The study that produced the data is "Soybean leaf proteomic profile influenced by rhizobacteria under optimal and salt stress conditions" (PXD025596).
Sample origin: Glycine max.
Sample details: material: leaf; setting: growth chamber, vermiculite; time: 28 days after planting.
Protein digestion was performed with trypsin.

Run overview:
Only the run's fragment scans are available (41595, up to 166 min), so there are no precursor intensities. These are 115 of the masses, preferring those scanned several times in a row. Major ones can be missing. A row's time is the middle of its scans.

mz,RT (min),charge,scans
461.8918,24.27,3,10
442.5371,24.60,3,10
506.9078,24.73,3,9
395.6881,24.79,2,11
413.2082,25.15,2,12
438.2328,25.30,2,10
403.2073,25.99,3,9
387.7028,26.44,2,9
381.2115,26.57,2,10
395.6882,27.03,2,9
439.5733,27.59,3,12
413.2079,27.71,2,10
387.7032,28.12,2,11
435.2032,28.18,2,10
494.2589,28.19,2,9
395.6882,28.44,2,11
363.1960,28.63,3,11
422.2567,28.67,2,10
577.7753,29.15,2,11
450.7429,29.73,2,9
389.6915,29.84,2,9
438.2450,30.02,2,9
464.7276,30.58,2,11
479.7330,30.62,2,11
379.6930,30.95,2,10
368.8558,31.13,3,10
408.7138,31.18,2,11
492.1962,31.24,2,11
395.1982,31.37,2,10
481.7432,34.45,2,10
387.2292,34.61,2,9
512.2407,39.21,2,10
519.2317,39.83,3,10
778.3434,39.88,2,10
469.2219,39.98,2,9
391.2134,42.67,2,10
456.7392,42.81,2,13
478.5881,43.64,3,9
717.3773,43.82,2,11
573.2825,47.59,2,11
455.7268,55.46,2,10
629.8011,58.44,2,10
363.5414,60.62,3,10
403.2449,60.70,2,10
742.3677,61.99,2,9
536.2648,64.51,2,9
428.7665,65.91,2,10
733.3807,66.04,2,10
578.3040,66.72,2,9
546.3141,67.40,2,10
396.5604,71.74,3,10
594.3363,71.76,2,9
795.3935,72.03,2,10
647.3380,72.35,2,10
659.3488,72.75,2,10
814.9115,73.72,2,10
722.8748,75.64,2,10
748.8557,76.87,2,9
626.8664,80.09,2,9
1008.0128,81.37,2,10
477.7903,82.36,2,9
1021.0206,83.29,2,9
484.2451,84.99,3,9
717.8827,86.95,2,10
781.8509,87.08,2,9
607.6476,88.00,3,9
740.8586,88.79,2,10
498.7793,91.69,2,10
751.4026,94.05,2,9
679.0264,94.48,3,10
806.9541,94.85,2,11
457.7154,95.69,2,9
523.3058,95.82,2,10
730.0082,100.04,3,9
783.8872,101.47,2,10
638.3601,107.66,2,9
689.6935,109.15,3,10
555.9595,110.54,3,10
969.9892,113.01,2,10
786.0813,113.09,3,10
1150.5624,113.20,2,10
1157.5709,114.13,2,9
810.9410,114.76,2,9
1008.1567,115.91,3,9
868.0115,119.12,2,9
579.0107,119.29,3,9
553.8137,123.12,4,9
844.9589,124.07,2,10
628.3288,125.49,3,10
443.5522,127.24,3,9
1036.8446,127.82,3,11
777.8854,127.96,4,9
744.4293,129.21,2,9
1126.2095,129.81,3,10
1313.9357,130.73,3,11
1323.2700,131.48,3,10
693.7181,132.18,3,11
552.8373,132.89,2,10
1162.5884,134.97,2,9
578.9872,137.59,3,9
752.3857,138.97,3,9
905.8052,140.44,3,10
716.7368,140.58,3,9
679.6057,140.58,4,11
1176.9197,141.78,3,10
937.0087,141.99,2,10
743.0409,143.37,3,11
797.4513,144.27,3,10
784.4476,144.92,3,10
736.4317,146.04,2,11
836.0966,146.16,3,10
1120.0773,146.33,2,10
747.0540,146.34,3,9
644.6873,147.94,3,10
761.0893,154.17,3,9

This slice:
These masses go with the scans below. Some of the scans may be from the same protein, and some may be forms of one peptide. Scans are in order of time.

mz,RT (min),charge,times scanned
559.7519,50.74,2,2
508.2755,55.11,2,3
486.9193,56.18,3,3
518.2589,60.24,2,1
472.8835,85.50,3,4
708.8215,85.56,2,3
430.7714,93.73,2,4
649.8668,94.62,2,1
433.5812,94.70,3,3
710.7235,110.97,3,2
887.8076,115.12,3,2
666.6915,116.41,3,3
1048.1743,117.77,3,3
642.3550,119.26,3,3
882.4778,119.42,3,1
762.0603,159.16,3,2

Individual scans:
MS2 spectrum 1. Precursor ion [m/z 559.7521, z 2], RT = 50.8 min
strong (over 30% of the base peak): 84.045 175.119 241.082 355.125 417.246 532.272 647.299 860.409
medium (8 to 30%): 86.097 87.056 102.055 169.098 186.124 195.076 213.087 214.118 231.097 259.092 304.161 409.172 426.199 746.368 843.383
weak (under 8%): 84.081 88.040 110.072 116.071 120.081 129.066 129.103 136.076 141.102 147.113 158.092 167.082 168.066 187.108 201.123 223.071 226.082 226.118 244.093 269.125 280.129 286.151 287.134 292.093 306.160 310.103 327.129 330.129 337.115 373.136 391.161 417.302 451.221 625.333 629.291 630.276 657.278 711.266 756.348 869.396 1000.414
Identified fragments:
- y1 +R, 175.119
- y2 +E, 304.161
- y3 +I, 417.246
- y4 +D, 532.272
- y5 +D, 647.299
- y6 +V, 746.368
- y7 +N, 860.409
- b2 +EE, 259.092
- b3 +N, 373.136
- y1-17, 158.092
- y2-18, 286.151
- y2-17, 287.134
- y5-18, 629.291
- y5-17, 630.276
- y7-17, 843.383
- b2-18, 241.082
- b3-18, 355.125
- a1, 102.055
- a2, 231.097
- internal NV-28, 186.124
- internal NV, 214.118
- internal EN-18, 226.082
- internal EN, 244.093
- internal VDD, 330.129
- immonium E-18, 84.045
- immonium L/I, 86.097
- immonium N, 87.056
- immonium D, 88.040
Suggested sequence: EENVDDIER - 99%

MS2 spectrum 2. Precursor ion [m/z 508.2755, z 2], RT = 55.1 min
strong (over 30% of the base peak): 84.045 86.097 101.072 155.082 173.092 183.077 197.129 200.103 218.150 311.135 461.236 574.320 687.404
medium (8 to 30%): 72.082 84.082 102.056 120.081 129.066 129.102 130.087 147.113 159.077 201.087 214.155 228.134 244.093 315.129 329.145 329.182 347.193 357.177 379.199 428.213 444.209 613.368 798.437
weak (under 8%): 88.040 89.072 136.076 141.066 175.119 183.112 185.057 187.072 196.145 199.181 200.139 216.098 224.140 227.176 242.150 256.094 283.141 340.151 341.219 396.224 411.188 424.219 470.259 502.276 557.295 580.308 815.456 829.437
Identified fragments:
- y1 +K, 147.113
- y2 +A, 218.150
- y3 +E, 347.193
- y4 +N, 461.236
- y5 +L, 574.320
- y6 +L, 687.404
- y7 +Q, 815.456
- b2 +EA, 201.087
- b3 +Q, 329.145
- y1-18, 129.102
- y1-17, 130.087
- y2-18, 200.139
- y3-18, 329.182
- y4-17, 444.209
- y5-17, 557.295
- y7-17, 798.437
- b2-18, 183.077
- b3-18, 311.135
- b4-18, 424.219
- a1, 102.056
- a2, 173.092
- internal LL-28, 199.181
- internal AQ, 200.103
- internal QL-28, 214.155
- internal NE-28, 216.098
- internal LL, 227.176
- internal LN, 228.134
- internal QL, 242.150
- internal NE, 244.093
- internal NEA, 315.129
- internal LLN, 341.219
- internal LNE, 357.177
- internal LNEA, 428.213
- internal LLNE, 470.259
- immonium E-18, 84.045
- immonium K-17, 84.082
- immonium L/I, 86.097
- immonium Q, 101.072
Suggested sequence: EAQLLNEAK - 99%

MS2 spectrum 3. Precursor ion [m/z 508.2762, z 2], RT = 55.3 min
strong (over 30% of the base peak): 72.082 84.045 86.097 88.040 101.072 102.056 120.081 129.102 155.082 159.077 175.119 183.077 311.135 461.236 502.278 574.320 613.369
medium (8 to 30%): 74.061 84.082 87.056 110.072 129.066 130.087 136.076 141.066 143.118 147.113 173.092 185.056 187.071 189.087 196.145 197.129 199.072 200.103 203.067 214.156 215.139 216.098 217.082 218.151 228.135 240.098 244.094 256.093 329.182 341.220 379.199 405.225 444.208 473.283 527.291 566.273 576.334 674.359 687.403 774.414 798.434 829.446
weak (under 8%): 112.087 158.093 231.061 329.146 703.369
Same precursor as scan 2 and at about the same time. Shared peaks include that scan's b3, y1, y2, y4, y5 and y6.
Identified fragments:
- y1 +K, 147.113
- y2 +A, 218.151
- y4 +NE, 461.236
- y5 +L, 574.320
- y6 +L, 687.403
- b3 +EAQ, 329.146
- y1-18, 129.102
- y1-17, 130.087
- y3-18, 329.182
- y4-17, 444.208
- y7-17, 798.434
- b2-18, 183.077
- b3-18, 311.135
- a1, 102.056
- a2, 173.092
- internal LLN, 341.220
- immonium E-18, 84.045
- immonium K-17, 84.082
- immonium L/I, 86.097
- immonium N, 87.056
- immonium Q, 101.072
Suggested sequence: EAQLLNEAK - 99%

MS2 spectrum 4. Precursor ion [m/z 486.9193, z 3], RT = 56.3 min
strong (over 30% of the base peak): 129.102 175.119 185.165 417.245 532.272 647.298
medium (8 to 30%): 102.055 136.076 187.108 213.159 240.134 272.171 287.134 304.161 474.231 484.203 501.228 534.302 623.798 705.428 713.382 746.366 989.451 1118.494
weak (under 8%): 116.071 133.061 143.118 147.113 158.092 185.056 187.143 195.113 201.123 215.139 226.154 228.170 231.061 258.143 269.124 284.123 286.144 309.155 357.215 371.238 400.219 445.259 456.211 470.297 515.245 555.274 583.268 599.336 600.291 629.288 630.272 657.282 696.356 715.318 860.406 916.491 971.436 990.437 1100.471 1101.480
Against scan 1, this peptide measures about 340.25 Da heavier. The peaks in common include that scan's y1, y2, y3, y4, y5, y6 and y7. Shifted by that mass: that scan's b2 to 599.336 (b5 here), b3 to 713.382 (b6 here).
Identified fragments:
- y1 +R, 175.119
- y2 +E, 304.161
- y3 +I, 417.245
- y4 +D, 532.272
- y5 +D, 647.298
- y6 +V, 746.366
- y7 +N, 860.406
- y8 +E, 989.451
- y9 +E, 1118.494
- y10^2+ +K, 623.798
- b2 +IV, 213.159
- b4 +KE, 470.297
- b5 +E, 599.336
- b6 +N, 713.382
- y1-17, 158.092
- y2-17, 287.134
- y3-17, 400.219
- y4-17, 515.245
- y5-18, 629.288
- y5-17, 630.272
- y8-18, 971.436
- b6-17, 696.356
- a2, 185.165
- internal VK, 228.170
- internal DD, 231.061
- internal KE-18, 240.134
- internal KE, 258.143
- internal VKE, 357.215
- internal KEEN, 501.228
- immonium E, 102.055
Suggested sequence: IVKEENVDDIER - 99%

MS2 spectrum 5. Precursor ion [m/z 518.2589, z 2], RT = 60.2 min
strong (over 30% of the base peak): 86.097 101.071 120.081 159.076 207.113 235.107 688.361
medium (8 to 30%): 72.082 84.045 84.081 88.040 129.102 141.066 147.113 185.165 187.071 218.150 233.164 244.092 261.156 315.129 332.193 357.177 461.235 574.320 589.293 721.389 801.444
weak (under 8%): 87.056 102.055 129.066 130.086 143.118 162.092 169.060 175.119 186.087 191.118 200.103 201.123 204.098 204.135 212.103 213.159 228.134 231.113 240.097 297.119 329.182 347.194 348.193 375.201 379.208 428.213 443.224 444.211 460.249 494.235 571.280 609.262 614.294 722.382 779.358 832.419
Identified fragments:
- y1 +K, 147.113
- y2 +A, 218.150
- y3 +E, 347.194
- y4 +N, 461.235
- y5 +L, 574.320
- y6 +F, 721.389
- b2 +DA, 187.071
- b3 +Q, 315.129
- y1-18, 129.102
- y1-17, 130.086
- y2-17, 201.123
- y3-18, 329.182
- y4-18, 443.224
- y4-17, 444.211
- y7-17, 832.419
- b2-18, 169.060
- b3-18, 297.119
- a1, 88.040
- a2, 159.076
- internal AQ, 200.103
- internal LN, 228.134
- internal NE, 244.092
- internal LNE, 357.177
- internal FLN, 375.201
- internal LNEA, 428.213
- immonium E-18, 84.045
- immonium K-17, 84.081
- immonium L/I, 86.097
- immonium N, 87.056
- immonium Q, 101.071
- immonium E, 102.055
- immonium F, 120.081
Suggested sequence: DAQFLNEAK - 99%

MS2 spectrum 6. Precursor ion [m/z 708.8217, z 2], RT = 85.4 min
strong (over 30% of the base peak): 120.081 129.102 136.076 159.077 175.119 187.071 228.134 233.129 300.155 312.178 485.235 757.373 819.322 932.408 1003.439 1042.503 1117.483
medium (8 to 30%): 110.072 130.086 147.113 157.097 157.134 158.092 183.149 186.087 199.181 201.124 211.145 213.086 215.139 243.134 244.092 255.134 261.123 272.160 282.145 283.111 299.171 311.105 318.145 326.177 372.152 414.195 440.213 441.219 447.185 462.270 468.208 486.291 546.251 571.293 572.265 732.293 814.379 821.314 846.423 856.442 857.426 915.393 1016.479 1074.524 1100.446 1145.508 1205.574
Identified fragments:
- y1 +R, 175.119
- y2 +H, 312.178
- y3 +E, 441.219
- y4 +M, 572.265
- y5 +C[Carbamidomethyl], 732.293
- y6 +S, 819.322
- y7 +L, 932.408
- y8 +A, 1003.439
- y9 +N, 1117.483
- b2 +DA, 187.071
- b3 +L, 300.155
- b4 +N, 414.195
- b5 +A, 485.235
- y1-17, 158.092
- b3-18, 282.145
- b5-17, 468.208
- a2, 159.077
- a3, 272.160
- internal NA, 186.087
- internal LS, 201.124
- internal LN, 228.134
- internal ALN, 299.171
- immonium H, 110.072
Suggested sequence: DALNALSC[Carbamidomethyl]MEHR - 99%
Probable second peptide in the scan: IPYGEVWGGNPAR (2+), giving b2 211.145, y6 571.293, y7 757.373, y8 856.442, y10 1042.503, y11 1205.574

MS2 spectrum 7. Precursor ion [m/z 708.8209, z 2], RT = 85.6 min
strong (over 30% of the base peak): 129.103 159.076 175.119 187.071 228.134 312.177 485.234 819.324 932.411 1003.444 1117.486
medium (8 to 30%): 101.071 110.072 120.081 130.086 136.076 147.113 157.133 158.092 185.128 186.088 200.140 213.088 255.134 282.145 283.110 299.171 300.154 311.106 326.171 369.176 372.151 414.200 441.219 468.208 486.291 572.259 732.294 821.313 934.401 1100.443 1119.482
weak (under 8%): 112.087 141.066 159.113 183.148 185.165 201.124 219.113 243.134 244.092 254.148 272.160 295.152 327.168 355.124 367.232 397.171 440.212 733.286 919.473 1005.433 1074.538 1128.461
Same precursor as scan 6 and at about the same time. Recurring here: that scan's y2, y3, y4, y5, y6, y7, y8 and y9.
Identified fragments:
- y1 +R, 175.119
- y2 +H, 312.177
- y3 +E, 441.219
- y4 +M, 572.259
- y5 +C[Carbamidomethyl], 732.294
- y6 +S, 819.324
- y7 +L, 932.411
- y8 +A, 1003.444
- y9 +N, 1117.486
- b2 +DA, 187.071
- b3 +L, 300.154
- b4 +N, 414.200
- b5 +A, 485.234
- y1-17, 158.092
- y2-17, 295.152
- b3-18, 282.145
- b4-17, 397.171
- b5-17, 468.208
- a2, 159.076
- a3, 272.160
- internal AL-28, 157.133
- internal AL, 185.128
- internal NA, 186.088
- internal LN-28, 200.140
- internal LS, 201.124
- internal LN, 228.134
- internal ALN, 299.171
- immonium H, 110.072
- immonium R-17, 112.087
Suggested sequence: DALNALSC[Carbamidomethyl]MEHR - 99%

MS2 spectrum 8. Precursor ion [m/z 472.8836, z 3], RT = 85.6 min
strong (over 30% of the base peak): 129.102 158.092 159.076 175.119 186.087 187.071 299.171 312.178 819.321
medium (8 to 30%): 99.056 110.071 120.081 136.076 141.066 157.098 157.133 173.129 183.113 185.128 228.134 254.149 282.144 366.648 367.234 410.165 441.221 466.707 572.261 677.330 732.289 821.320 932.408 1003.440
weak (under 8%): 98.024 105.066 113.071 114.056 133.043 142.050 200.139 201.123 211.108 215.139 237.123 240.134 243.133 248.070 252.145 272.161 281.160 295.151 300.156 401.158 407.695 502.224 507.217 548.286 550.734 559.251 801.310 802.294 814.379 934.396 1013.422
The same neutral mass as scan 6, at another charge and at about the same time. Shared peaks include scan 6's y1, y2, y3, y4, y5, y6, y7 and y8.
Identified fragments:
- y1 +R, 175.119
- y2 +H, 312.178
- y3 +E, 441.221
- y4 +M, 572.261
- y5 +C[Carbamidomethyl], 732.289
- y5^2+, 366.648
- y6 +S, 819.321
- y6^2+, 410.165
- y7 +L, 932.408
- y7^2+, 466.707
- y8 +A, 1003.440
- y8^2+, 502.224
- y9^2+ +N, 559.251
- b2 +DA, 187.071
- b3 +L, 300.156
- y1-17, 158.092
- y2-17, 295.151
- y6-18, 801.310
- y6-17, 802.294
- y6-18^2+, 401.158
- y9-17^2+, 550.734
- b3-18, 282.144
- a2, 159.076
- a3, 272.161
- internal AL-28, 157.133
- internal LS-28, 173.129
- internal LS-18, 183.113
- internal AL, 185.128
- internal NA, 186.087
- internal LN-28, 200.139
- internal LS, 201.123
- internal LN, 228.134
- internal SC[Carbamidomethyl], 248.070
- internal ALN, 299.171
- immonium H, 110.071
- immonium C(cam), 133.043
Suggested sequence: DALNALSC[Carbamidomethyl]MEHR - 99%

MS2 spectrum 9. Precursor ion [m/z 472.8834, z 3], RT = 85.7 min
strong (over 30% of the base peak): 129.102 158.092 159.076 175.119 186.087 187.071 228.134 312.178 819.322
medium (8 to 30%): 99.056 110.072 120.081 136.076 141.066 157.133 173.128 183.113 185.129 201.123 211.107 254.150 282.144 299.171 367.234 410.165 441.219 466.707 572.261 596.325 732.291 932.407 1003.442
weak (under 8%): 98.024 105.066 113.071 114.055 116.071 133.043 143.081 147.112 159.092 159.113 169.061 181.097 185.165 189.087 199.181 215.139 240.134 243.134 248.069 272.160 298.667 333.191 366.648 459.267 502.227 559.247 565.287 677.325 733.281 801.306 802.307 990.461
Same neutral mass as scan 6, at another charge and at about the same time. Shared peaks include that scan's y1, y2, y3, y4, y5, y6, y7 and y8.
Identified fragments:
- y1 +R, 175.119
- y2 +H, 312.178
- y3 +E, 441.219
- y4 +M, 572.261
- y5 +C[Carbamidomethyl], 732.291
- y5^2+, 366.648
- y6 +S, 819.322
- y6^2+, 410.165
- y7 +L, 932.407
- y7^2+, 466.707
- y8 +A, 1003.442
- y8^2+, 502.227
- y9^2+ +N, 559.247
- b2 +DA, 187.071
- y1-17, 158.092
- y6-18, 801.306
- b2-18, 169.061
- b3-18, 282.144
- a2, 159.076
- a3, 272.160
- internal AL-28, 157.133
- internal LS-28, 173.128
- internal LS-18, 183.113
- internal AL, 185.129
- internal NA, 186.087
- internal LS, 201.123
- internal LN, 228.134
- internal SC[Carbamidomethyl], 248.069
- internal ALN, 299.171
- immonium H, 110.072
- immonium C(cam), 133.043
Suggested sequence: DALNALSC[Carbamidomethyl]MEHR - 99%

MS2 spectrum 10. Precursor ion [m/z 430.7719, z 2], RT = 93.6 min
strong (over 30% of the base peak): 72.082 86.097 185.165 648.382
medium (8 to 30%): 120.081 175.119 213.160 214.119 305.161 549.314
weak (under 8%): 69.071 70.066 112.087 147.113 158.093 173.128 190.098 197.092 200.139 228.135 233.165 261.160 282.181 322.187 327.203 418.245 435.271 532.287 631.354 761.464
Identified fragments:
- y1 +R, 175.119
- y2 +F, 322.187
- y3 +I, 435.271
- y4 +N, 549.314
- y5 +V, 648.382
- y6 +I, 761.464
- b2 +VI, 213.160
- y1-17, 158.093
- y2-17, 305.161
- y3-17, 418.245
- y4-17, 532.287
- y5-17, 631.354
- a2, 185.165
- internal NI-28, 200.139
- internal VN, 214.119
- internal NI, 228.135
- internal IF-28, 233.165
- internal IF, 261.160
- internal IVN, 327.203
- immonium V, 72.082
- immonium L/I, 86.097
- immonium R-17, 112.087
- immonium F, 120.081
Suggested sequence: VIVNIFR - 99%

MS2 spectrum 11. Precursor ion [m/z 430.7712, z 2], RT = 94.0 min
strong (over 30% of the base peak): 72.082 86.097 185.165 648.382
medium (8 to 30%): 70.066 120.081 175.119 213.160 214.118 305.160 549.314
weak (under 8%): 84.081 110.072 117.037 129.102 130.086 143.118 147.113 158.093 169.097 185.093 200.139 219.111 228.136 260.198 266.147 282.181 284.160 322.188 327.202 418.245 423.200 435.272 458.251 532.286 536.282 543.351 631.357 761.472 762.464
Same precursor as scan 10 and at about the same time. The peaks in common include that scan's b2, y1, y2, y3, y4, y5 and y6.
Identified fragments:
- y1 +R, 175.119
- y2 +F, 322.188
- y3 +I, 435.272
- y4 +N, 549.314
- y5 +V, 648.382
- y6 +I, 761.472
- b2 +VI, 213.160
- y1-17, 158.093
- y2-17, 305.160
- y3-17, 418.245
- y4-17, 532.286
- y5-17, 631.357
- a2, 185.165
- internal NI-28, 200.139
- internal VN, 214.118
- internal NI, 228.136
- internal IVN, 327.202
- immonium V, 72.082
- immonium L/I, 86.097
- immonium F, 120.081
Suggested sequence: VIVNIFR - 99%

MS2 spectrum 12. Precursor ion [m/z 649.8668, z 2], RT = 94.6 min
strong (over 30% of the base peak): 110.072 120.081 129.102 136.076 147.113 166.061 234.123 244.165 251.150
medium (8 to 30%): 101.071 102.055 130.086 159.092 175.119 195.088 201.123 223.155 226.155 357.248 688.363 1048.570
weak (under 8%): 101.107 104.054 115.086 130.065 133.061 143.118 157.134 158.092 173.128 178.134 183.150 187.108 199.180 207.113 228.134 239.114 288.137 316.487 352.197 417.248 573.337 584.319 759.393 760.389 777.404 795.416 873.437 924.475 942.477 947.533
Identified fragments:
- y1 +K, 147.113
- y2 +P, 244.165
- y3 +L, 357.248
- y9, 947.533
- y10 +T, 1048.570
- b2 +LH, 251.150
- b3 +T, 352.197
- b8, 795.416
- b9 +F, 942.477
- y1-18, 129.102
- y1-17, 130.086
- y2-18, 226.155
- y11-18^2+, 584.319
- b8-18, 777.404
- b9-18, 924.475
- a2, 223.155
- internal HT, 239.114
- internal VGM, 288.137
- immonium K, 101.107
- immonium M, 104.054
- immonium H, 110.072
- immonium F, 120.081
Suggested sequence: LHTGVGMVFLPK - 99%

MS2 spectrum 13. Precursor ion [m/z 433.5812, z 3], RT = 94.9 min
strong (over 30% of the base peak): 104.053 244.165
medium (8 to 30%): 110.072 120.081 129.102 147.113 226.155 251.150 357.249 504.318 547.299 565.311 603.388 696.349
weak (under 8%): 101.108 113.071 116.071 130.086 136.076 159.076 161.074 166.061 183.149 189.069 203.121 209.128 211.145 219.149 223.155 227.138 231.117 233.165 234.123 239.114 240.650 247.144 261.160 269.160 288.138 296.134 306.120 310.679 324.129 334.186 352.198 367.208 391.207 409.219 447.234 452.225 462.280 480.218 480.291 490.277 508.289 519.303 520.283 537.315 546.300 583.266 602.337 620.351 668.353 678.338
Same neutral mass as scan 12, at another charge and at about the same time. Shared peaks include that scan's b2, b3, y1, y2 and y3.
Identified fragments:
- y1 +K, 147.113
- y2 +P, 244.165
- y3 +L, 357.249
- y4 +F, 504.318
- y5 +V, 603.388
- b2 +LH, 251.150
- b3 +T, 352.198
- b4 +G, 409.219
- b5 +V, 508.289
- b6 +G, 565.311
- b7 +M, 696.349
- y1-18, 129.102
- y1-17, 130.086
- y2-18, 226.155
- y2-17, 227.138
- b3-18, 334.186
- b4-18, 391.207
- b5-18, 490.277
- b6-18, 547.299
- b7-18, 678.338
- a2, 223.155
- a5, 480.291
- a6, 537.315
- a7, 668.353
- internal TG, 159.076
- internal GM-28, 161.074
- internal LP-28, 183.149
- internal GM, 189.069
- internal MV-28, 203.121
- internal LP, 211.145
- internal VF-28, 219.149
- internal MV, 231.117
- internal FL-28, 233.165
- internal HT, 239.114
- internal VF, 247.144
- internal FL, 261.160
- internal VGM, 288.138
- internal HTG, 296.134
- immonium K, 101.108
- immonium M, 104.053
- immonium H, 110.072
- immonium F, 120.081
Suggested sequence: LHTGVGMVFLPK - 99%

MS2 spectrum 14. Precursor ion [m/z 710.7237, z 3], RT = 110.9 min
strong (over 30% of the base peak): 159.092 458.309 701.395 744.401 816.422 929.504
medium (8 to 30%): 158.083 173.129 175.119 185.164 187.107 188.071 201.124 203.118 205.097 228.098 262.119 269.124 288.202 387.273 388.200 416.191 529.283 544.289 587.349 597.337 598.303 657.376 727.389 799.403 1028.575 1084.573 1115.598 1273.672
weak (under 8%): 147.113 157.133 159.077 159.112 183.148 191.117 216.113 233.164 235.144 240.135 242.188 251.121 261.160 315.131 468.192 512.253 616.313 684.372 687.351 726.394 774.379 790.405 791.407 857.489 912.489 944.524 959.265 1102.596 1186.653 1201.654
Identified fragments:
- y1 +R, 175.119
- y2 +L, 288.202
- y3 +V, 387.273
- y4 +A, 458.309
- y5 +E, 587.349
- y6 +N, 701.395
- y7 +D, 816.422
- y8 +L, 929.504
- y9 +V, 1028.575
- y10 +S, 1115.598
- y11 +A, 1186.653
- y12 +S, 1273.672
- b2 +SL, 201.124
- b6, 597.337
- b7 +F, 744.401
- b8 +L, 857.489
- b9 +S, 944.524
- b11 +AS, 1102.596
- b12 +V, 1201.654
- y6-17, 684.372
- y7-17, 799.403
- y8-17, 912.489
- b7-18, 726.394
- b7-17, 727.389
- b11-18, 1084.573
- a2, 173.129
- internal SA, 159.077
- internal SV-28, 159.112
- internal SV, 187.107
- internal FL-28, 233.164
- internal LK, 242.188
- internal FL, 261.160
- internal NF, 262.119
- internal PGN, 269.124
- internal NEA, 315.131
- internal PGNF, 416.191
- internal PGNFLS, 616.313
Suggested sequence: SLKPGNFLSASVLDNEAVLR - 99%

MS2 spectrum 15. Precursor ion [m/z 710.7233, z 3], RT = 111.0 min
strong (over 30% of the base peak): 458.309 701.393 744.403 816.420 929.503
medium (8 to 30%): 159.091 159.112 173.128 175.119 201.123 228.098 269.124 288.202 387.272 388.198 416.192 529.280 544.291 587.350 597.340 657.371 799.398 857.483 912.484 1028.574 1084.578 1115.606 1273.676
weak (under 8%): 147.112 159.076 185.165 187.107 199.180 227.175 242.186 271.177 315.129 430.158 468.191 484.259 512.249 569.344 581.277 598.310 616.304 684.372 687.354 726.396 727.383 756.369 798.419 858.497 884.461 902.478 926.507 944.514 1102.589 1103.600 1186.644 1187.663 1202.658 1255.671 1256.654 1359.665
The same precursor as scan 14 and at about the same time. Recurring here: that scan's y5, y6, y7, y8, y9, y10, y11 and y12.
Identified fragments:
- y1 +R, 175.119
- y2 +L, 288.202
- y3 +V, 387.272
- y4 +A, 458.309
- y5 +E, 587.350
- y6 +N, 701.393
- y7 +D, 816.420
- y8 +L, 929.503
- y9 +V, 1028.574
- y10 +S, 1115.606
- y11 +A, 1186.644
- y12 +S, 1273.676
- b2 +SL, 201.123
- b6, 597.340
- b7 +F, 744.403
- b8 +L, 857.483
- b9 +S, 944.514
- b11 +AS, 1102.589
- y2-17, 271.177
- y5-18, 569.344
- y6-17, 684.372
- y7-17, 799.398
- y8-17, 912.484
- y12-18, 1255.671
- y12-17, 1256.654
- b7-18, 726.396
- b7-17, 727.383
- b9-18, 926.507
- b11-18, 1084.578
- a2, 173.128
- internal SA, 159.076
- internal SV-28, 159.112
- internal SV, 187.107
- internal LK, 242.186
- internal PGN, 269.124
- internal NEA, 315.129
- internal PGNF, 416.192
- internal DNEA, 430.158
- internal PGNFL, 529.280
- internal PGNFLS, 616.304
- b11 iso1, 1103.600
Suggested sequence: SLKPGNFLSASVLDNEAVLR - 99%

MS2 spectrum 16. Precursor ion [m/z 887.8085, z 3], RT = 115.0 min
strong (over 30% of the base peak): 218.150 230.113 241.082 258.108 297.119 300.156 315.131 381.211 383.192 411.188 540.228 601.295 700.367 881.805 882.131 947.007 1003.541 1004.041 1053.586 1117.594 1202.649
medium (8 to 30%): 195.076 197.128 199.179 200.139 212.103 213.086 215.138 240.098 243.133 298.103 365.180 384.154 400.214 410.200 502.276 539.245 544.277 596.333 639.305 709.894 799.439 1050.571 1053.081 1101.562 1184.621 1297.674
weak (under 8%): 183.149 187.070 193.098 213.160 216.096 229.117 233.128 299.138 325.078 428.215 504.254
Identified fragments:
- y2 +AK, 218.150
- y3 +Y, 381.211
- y4 +Y, 544.277
- y5 +G, 601.295
- y6 +V, 700.367
- y7 +V, 799.439
- y7^2+, 400.214
- y10 +NTS, 1101.562
- y12 +PV, 1297.674
- y17^2+, 947.007
- y18^2+ +L, 1003.541
- y19^2+ +V, 1053.081
- y20^2+ +E, 1117.594
- y22^2+ +GL, 1202.649
- b2 +QE, 258.108
- b3 +G, 315.131
- b4 +L, 428.215
- y2-18, 200.139
- b2-18, 240.098
- b2-17, 241.082
- b3-18, 297.119
- b3-17, 298.103
- b4-18, 410.200
- b4-17, 411.188
- b5-18, 539.245
- b5-17, 540.228
- b6-17, 639.305
- b20-18^2+, 1050.571
- a2, 230.113
- parent-18^3+, 881.805
- parent-17^3+, 882.131
- internal EG, 187.070
- internal PV, 197.128
- internal VL, 213.160
- internal LE-28, 215.138
- internal NT, 216.096
- internal EV, 229.117
- internal LE, 243.133
- internal EGL, 300.156
- internal GYY, 384.154
- y18^2+ iso1, 1004.041
- y19^2+ iso1, 1053.586
Suggested sequence: QEGLEVLGWRPVPVNTSVVGYYAK - 99%

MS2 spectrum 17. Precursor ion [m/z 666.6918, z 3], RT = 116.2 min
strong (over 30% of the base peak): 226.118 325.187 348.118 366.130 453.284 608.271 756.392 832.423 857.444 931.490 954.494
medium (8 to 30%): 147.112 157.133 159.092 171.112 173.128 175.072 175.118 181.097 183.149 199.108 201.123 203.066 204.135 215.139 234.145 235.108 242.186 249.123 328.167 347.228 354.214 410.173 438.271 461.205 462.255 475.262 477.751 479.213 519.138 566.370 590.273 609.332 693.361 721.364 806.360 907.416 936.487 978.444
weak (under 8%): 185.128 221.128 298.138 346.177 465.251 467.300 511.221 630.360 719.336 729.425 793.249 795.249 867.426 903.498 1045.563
Identified fragments:
- y1 +K, 147.112
- y2 +S, 234.145
- y3 +I, 347.228
- y4 +D, 462.255
- y6 +FF, 756.392
- y7 +T, 857.444
- y8 +P, 954.494
- y8^2+, 477.751
- b2 +DS, 203.066
- b3 +Y, 366.130
- b4 +L, 479.213
- b7 +KPQ, 832.423
- b8 +V, 931.490
- y8-18, 936.487
- b3-18, 348.118
- b4-18, 461.205
- a2, 175.072
- a8, 903.498
- internal PT-28, 171.112
- internal IS-28, 173.128
- internal PT-18, 181.097
- internal PT, 199.108
- internal IS, 201.123
- internal TF-28, 221.128
- internal PQ, 226.118
- internal LK, 242.186
- internal TF, 249.123
- internal PQV, 325.187
- internal PTF-18, 328.167
- internal PTF, 346.177
- internal KPQ, 354.214
- internal FFD, 410.173
- internal PQVL, 438.271
- internal KPQV, 453.284
- internal LKPQ, 467.300
- internal TFFD, 511.221
- internal PTFFD, 608.271
Suggested sequence: DSYLKPQVLPTFFDISK - 99%

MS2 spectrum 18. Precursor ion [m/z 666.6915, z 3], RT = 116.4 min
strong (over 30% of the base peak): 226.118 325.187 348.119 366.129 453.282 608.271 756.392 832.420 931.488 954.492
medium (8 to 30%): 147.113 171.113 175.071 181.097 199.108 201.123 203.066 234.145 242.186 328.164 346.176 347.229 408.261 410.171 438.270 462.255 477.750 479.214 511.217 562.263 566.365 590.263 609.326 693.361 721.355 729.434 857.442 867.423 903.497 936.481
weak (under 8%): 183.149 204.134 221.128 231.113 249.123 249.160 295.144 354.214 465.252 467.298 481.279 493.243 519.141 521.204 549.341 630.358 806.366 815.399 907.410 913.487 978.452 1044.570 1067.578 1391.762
Same precursor as scan 17 and at about the same time. Recurring here: that scan's y1, y2, y3, y4, y6, y7, y8 and y8^2+.
Identified fragments:
- y1 +K, 147.113
- y2 +S, 234.145
- y3 +I, 347.229
- y4 +D, 462.255
- y5 +F, 609.326
- y6 +F, 756.392
- y7 +T, 857.442
- y8 +P, 954.492
- y8^2+, 477.750
- y9 +L, 1067.578
- y12 +PQV, 1391.762
- b2 +DS, 203.066
- b3 +Y, 366.129
- b4 +L, 479.214
- b7 +KPQ, 832.420
- b8 +V, 931.488
- b9 +L, 1044.570
- y8-18, 936.481
- b3-18, 348.119
- b7-17, 815.399
- a2, 175.071
- a8, 903.497
- internal PT-28, 171.113
- internal PT-18, 181.097
- internal PT, 199.108
- internal IS, 201.123
- internal TF-28, 221.128
- internal PQ, 226.118
- internal TF-18, 231.113
- internal LK, 242.186
- internal TF, 249.123
- internal FF, 295.144
- internal PQV, 325.187
- internal PTF-18, 328.164
- internal PTF, 346.176
- internal KPQ, 354.214
- internal FFD, 410.171
- internal PQVL, 438.270
- internal KPQV, 453.282
- internal LKPQ, 467.298
- internal PTFF, 493.243
- internal TFFD, 511.217
- internal PTFFD, 608.271
- internal PTFFDI, 721.355
Suggested sequence: DSYLKPQVLPTFFDISK - 99%

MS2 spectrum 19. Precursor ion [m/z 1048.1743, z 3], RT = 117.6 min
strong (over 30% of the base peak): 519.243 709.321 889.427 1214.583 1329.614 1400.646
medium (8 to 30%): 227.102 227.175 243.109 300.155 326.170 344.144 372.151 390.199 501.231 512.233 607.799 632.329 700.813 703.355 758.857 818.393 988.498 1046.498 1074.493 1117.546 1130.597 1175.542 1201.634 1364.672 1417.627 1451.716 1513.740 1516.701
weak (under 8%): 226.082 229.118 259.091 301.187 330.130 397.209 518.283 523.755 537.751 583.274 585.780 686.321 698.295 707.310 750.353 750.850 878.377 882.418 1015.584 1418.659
Identified fragments:
- y3 +NEK, 390.199
- y4 +E, 519.243
- y5 +I, 632.329
- y6 +A, 703.355
- y7 +D, 818.393
- y8 +A, 889.427
- y9 +V, 988.498
- y10 +E, 1117.546
- y11 +P, 1214.583
- y11^2+, 607.799
- y12 +D, 1329.614
- y13 +A, 1400.646
- y14 +L, 1513.740
- b2 +NQ, 243.109
- b3 +E, 372.151
- b6 +PHT, 707.310
- b8 +NG, 878.377
- b10 +PV, 1074.493
- b10^2+, 537.751
- b13 +LDD, 1417.627
- b13^2+, 709.321
- b14 +V, 1516.701
- b14^2+, 758.857
- y4-18, 501.231
- b2-17, 226.082
- b11-17^2+, 585.780
- b13-17^2+, 700.813
- a10, 1046.498
- internal EP, 227.102
- internal LL, 227.175
- internal LD, 229.118
- internal LAD, 300.155
- internal PEV, 326.170
- internal DDV, 330.130
- internal LDD, 344.144
- internal LADP, 397.209
- internal PEVAD, 512.233
- internal PEVADA, 583.274
Suggested sequence: NQEPHTNGPVLDDVLLADPEVADAIENEK - 99%

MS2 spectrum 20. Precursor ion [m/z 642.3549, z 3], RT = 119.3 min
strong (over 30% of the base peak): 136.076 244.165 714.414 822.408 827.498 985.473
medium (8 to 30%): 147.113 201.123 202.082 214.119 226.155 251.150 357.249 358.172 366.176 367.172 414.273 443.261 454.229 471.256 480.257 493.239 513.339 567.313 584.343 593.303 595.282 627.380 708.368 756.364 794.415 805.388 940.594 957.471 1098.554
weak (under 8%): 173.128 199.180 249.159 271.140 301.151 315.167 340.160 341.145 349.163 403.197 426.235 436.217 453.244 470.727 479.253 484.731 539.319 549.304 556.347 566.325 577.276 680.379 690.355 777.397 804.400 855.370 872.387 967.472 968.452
Identified fragments:
- y1 +K, 147.113
- y2 +P, 244.165
- y3 +L, 357.249
- y4 +G, 414.273
- y5 +V, 513.339
- y6 +N, 627.380
- y7 +S, 714.414
- y8 +L, 827.498
- b3 +TQH, 367.172
- b4 +L, 480.257
- b5 +D, 595.282
- b6 +L, 708.368
- b7 +N, 822.408
- b8 +Y, 985.473
- b8^2+, 493.239
- b9 +I, 1098.554
- y2-18, 226.155
- b3-18, 349.163
- b5-18, 577.276
- b6-18, 690.355
- b7-18, 804.400
- b7-17, 805.388
- b7-17^2+, 403.197
- b8-18, 967.472
- b8-17, 968.452
- b8-17^2+, 484.731
- a7, 794.415
- internal LS-28, 173.128
- internal LS, 201.123
- internal SN, 202.082
- internal NV, 214.119
- internal HL, 251.150
- internal NVG, 271.140
- internal SNV, 301.151
- internal LSN, 315.167
- internal SNVG, 358.172
- internal HLD, 366.176
- immonium Y, 136.076
Suggested sequence: TQHLDLNYILSNVGLPK - 99%

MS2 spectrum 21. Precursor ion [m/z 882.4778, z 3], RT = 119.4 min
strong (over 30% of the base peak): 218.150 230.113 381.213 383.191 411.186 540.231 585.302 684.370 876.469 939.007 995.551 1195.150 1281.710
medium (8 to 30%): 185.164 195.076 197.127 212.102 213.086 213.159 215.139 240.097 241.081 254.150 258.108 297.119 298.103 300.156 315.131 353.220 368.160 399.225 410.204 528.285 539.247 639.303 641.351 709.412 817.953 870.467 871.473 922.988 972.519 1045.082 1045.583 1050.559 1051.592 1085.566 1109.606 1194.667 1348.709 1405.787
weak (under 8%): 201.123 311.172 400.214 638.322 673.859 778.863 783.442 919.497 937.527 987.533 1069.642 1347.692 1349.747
Identified fragments:
- y2 +AK, 218.150
- y3 +Y, 381.213
- y4 +F, 528.285
- y5 +G, 585.302
- y6 +V, 684.370
- y7 +V, 783.442
- y8 +S, 870.467
- y10 +NT, 1085.566
- y12^2+ +PV, 641.351
- y17^2+, 939.007
- y18^2+ +L, 995.551
- y19^2+ +V, 1045.082
- y20^2+ +E, 1109.606
- y22^2+ +GL, 1194.667
- b2 +QE, 258.108
- b3 +G, 315.131
- y2-17, 201.123
- b2-18, 240.097
- b2-17, 241.081
- b3-18, 297.119
- b3-17, 298.103
- b4-18, 410.204
- b4-17, 411.186
- b5-18, 539.247
- b5-17, 540.231
- b6-18, 638.322
- b6-17, 639.303
- b12-17, 1347.692
- b12-18^2+, 673.859
- b17-18^2+, 922.988
- b18-18^2+, 972.519
- b20-18^2+, 1050.559
- a2, 230.113
- parent-18^3+, 876.469
- internal VL-28, 185.164
- internal PV, 197.127
- internal VL, 213.159
- internal EGL, 300.156
- internal PVN, 311.172
- internal GFY, 368.160
- internal GLEV, 399.225
- y8 iso1, 871.473
- y19^2+ iso1, 1045.583
Suggested sequence: QEGLEVLGWRPVPVNTSVVGFYAK - 99%

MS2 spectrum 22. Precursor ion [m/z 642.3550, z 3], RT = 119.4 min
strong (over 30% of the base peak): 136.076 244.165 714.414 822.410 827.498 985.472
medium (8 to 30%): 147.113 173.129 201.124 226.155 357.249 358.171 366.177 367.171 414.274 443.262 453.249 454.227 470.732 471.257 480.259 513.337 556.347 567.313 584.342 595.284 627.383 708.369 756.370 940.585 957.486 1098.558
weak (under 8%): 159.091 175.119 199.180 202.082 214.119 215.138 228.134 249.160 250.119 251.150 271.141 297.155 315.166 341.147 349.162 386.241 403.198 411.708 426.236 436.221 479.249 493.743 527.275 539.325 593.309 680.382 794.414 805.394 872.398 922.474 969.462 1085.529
Same precursor as scan 20 and at about the same time. The peaks in common include that scan's y1, y2, y3, y4, y5, y6, y7 and y8.
Identified fragments:
- y1 +K, 147.113
- y2 +P, 244.165
- y3 +L, 357.249
- y4 +G, 414.274
- y5 +V, 513.337
- y6 +N, 627.383
- y7 +S, 714.414
- y8 +L, 827.498
- y9 +I, 940.585
- b3 +TQH, 367.171
- b4 +L, 480.259
- b5 +D, 595.284
- b6 +L, 708.369
- b7 +N, 822.410
- b7^2+, 411.708
- b8 +Y, 985.472
- b9 +I, 1098.558
- y2-18, 226.155
- b3-18, 349.162
- b7-17^2+, 403.198
- a7, 794.414
- internal LS-28, 173.129
- internal LS, 201.124
- internal SN, 202.082
- internal NV, 214.119
- internal LN, 228.134
- internal HL, 251.150
- internal NVG, 271.141
- internal LSN-18, 297.155
- internal LSN, 315.166
- internal SNVG, 358.171
- internal HLD, 366.177
- immonium Y, 136.076
Suggested sequence: TQHLDLNYILSNVGLPK - 99%

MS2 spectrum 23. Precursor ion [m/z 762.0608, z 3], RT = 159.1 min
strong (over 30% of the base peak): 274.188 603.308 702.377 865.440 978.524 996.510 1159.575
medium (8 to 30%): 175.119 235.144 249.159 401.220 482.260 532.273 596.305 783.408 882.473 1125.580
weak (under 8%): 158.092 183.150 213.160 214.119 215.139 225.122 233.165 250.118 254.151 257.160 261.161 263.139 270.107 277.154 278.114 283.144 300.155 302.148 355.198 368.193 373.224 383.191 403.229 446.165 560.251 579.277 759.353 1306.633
Identified fragments:
- y1 +R, 175.119
- y2 +V, 274.188
- y3 +E, 403.229
- y4 +E, 532.273
- y5 +A, 603.308
- y6 +V, 702.377
- y7 +Y, 865.440
- y8 +L, 978.524
- y9 +F, 1125.580
- b3 +FPG, 302.148
- b4 +V, 401.220
- b8, 783.408
- b9 +V, 882.473
- b10 +N, 996.510
- b11 +Y, 1159.575
- b12 +F, 1306.633
- y1-17, 158.092
- y2-17, 257.160
- a4, 373.224
- internal LV, 213.160
- internal VN, 214.119
- internal FL-28, 233.165
- internal YV-28, 235.144
- internal LY-28, 249.159
- internal NY-28, 250.118
- internal PGV, 254.151
- internal FL, 261.161
- internal YV, 263.139
- internal PGD, 270.107
- internal LY, 277.154
- internal NY, 278.114
- internal VAE, 300.155
- internal PGDL, 383.191
- internal PGDLV, 482.260
- internal PGDLVN, 596.305
Suggested sequence: FPGVPGDLVNYFLYVAEEVR - 99%

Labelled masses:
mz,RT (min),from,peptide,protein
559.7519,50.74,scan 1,EENVDDIER,glutamate synthase (ferredoxin) (I1N8S9)
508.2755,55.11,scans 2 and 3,EAQLLNEAK,glutamate synthase (ferredoxin) (I1N8S9)
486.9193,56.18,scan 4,IVKEENVDDIER,glutamate synthase (ferredoxin) (I1N8S9)
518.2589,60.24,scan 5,DAQFLNEAK,a variant or close relative of glutamate synthase (ferredoxin) (I1N8S9)
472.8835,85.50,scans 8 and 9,DALNALSC[Carbamidomethyl]MEHR,glutamate synthase (ferredoxin) (I1N8S9)
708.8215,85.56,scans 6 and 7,DALNALSC[Carbamidomethyl]MEHR,glutamate synthase (ferredoxin) (I1N8S9)
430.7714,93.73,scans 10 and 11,VIVNIFR,glutamate synthase (ferredoxin) (I1N8S9)
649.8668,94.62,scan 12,LHTGVGMVFLPK,glutamate synthase (ferredoxin) (I1N8S9)
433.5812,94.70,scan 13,LHTGVGMVFLPK,glutamate synthase (ferredoxin) (I1N8S9)
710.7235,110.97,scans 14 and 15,SLKPGNFLSASVLDNEAVLR,a variant or close relative of glutamate synthase (ferredoxin) (I1N8S9)
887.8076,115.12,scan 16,QEGLEVLGWRPVPVNTSVVGYYAK,a variant or close relative of glutamate synthase (ferredoxin) (I1N8S9)
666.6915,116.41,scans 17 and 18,DSYLKPQVLPTFFDISK,a variant or close relative of glutamate synthase (ferredoxin) (I1N8S9)
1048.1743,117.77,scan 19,NQEPHTNGPVLDDVLLADPEVADAIENEK,a variant or close relative of glutamate synthase (ferredoxin) (I1N8S9)
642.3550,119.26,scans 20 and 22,TQHLDLNYILSNVGLPK,a variant or close relative of glutamate synthase (ferredoxin) (I1N8S9)
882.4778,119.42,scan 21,QEGLEVLGWRPVPVNTSVVGFYAK,glutamate synthase (ferredoxin) (I1N8S9)
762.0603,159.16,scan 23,FPGVPGDLVNYFLYVAEEVR,a variant or close relative of glutamate synthase (ferredoxin) (I1N8S9)

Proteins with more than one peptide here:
- Scans 1, 2, 3, 4, 5, 6, 7, 8, 9, 10, 11, 12, 13, 14, 15, 16, 17, 18, 19, 20, 21, 22 and 23: 14 peptides of glutamate synthase (ferredoxin) (LOC548016, I1N8S9) or of its close relatives.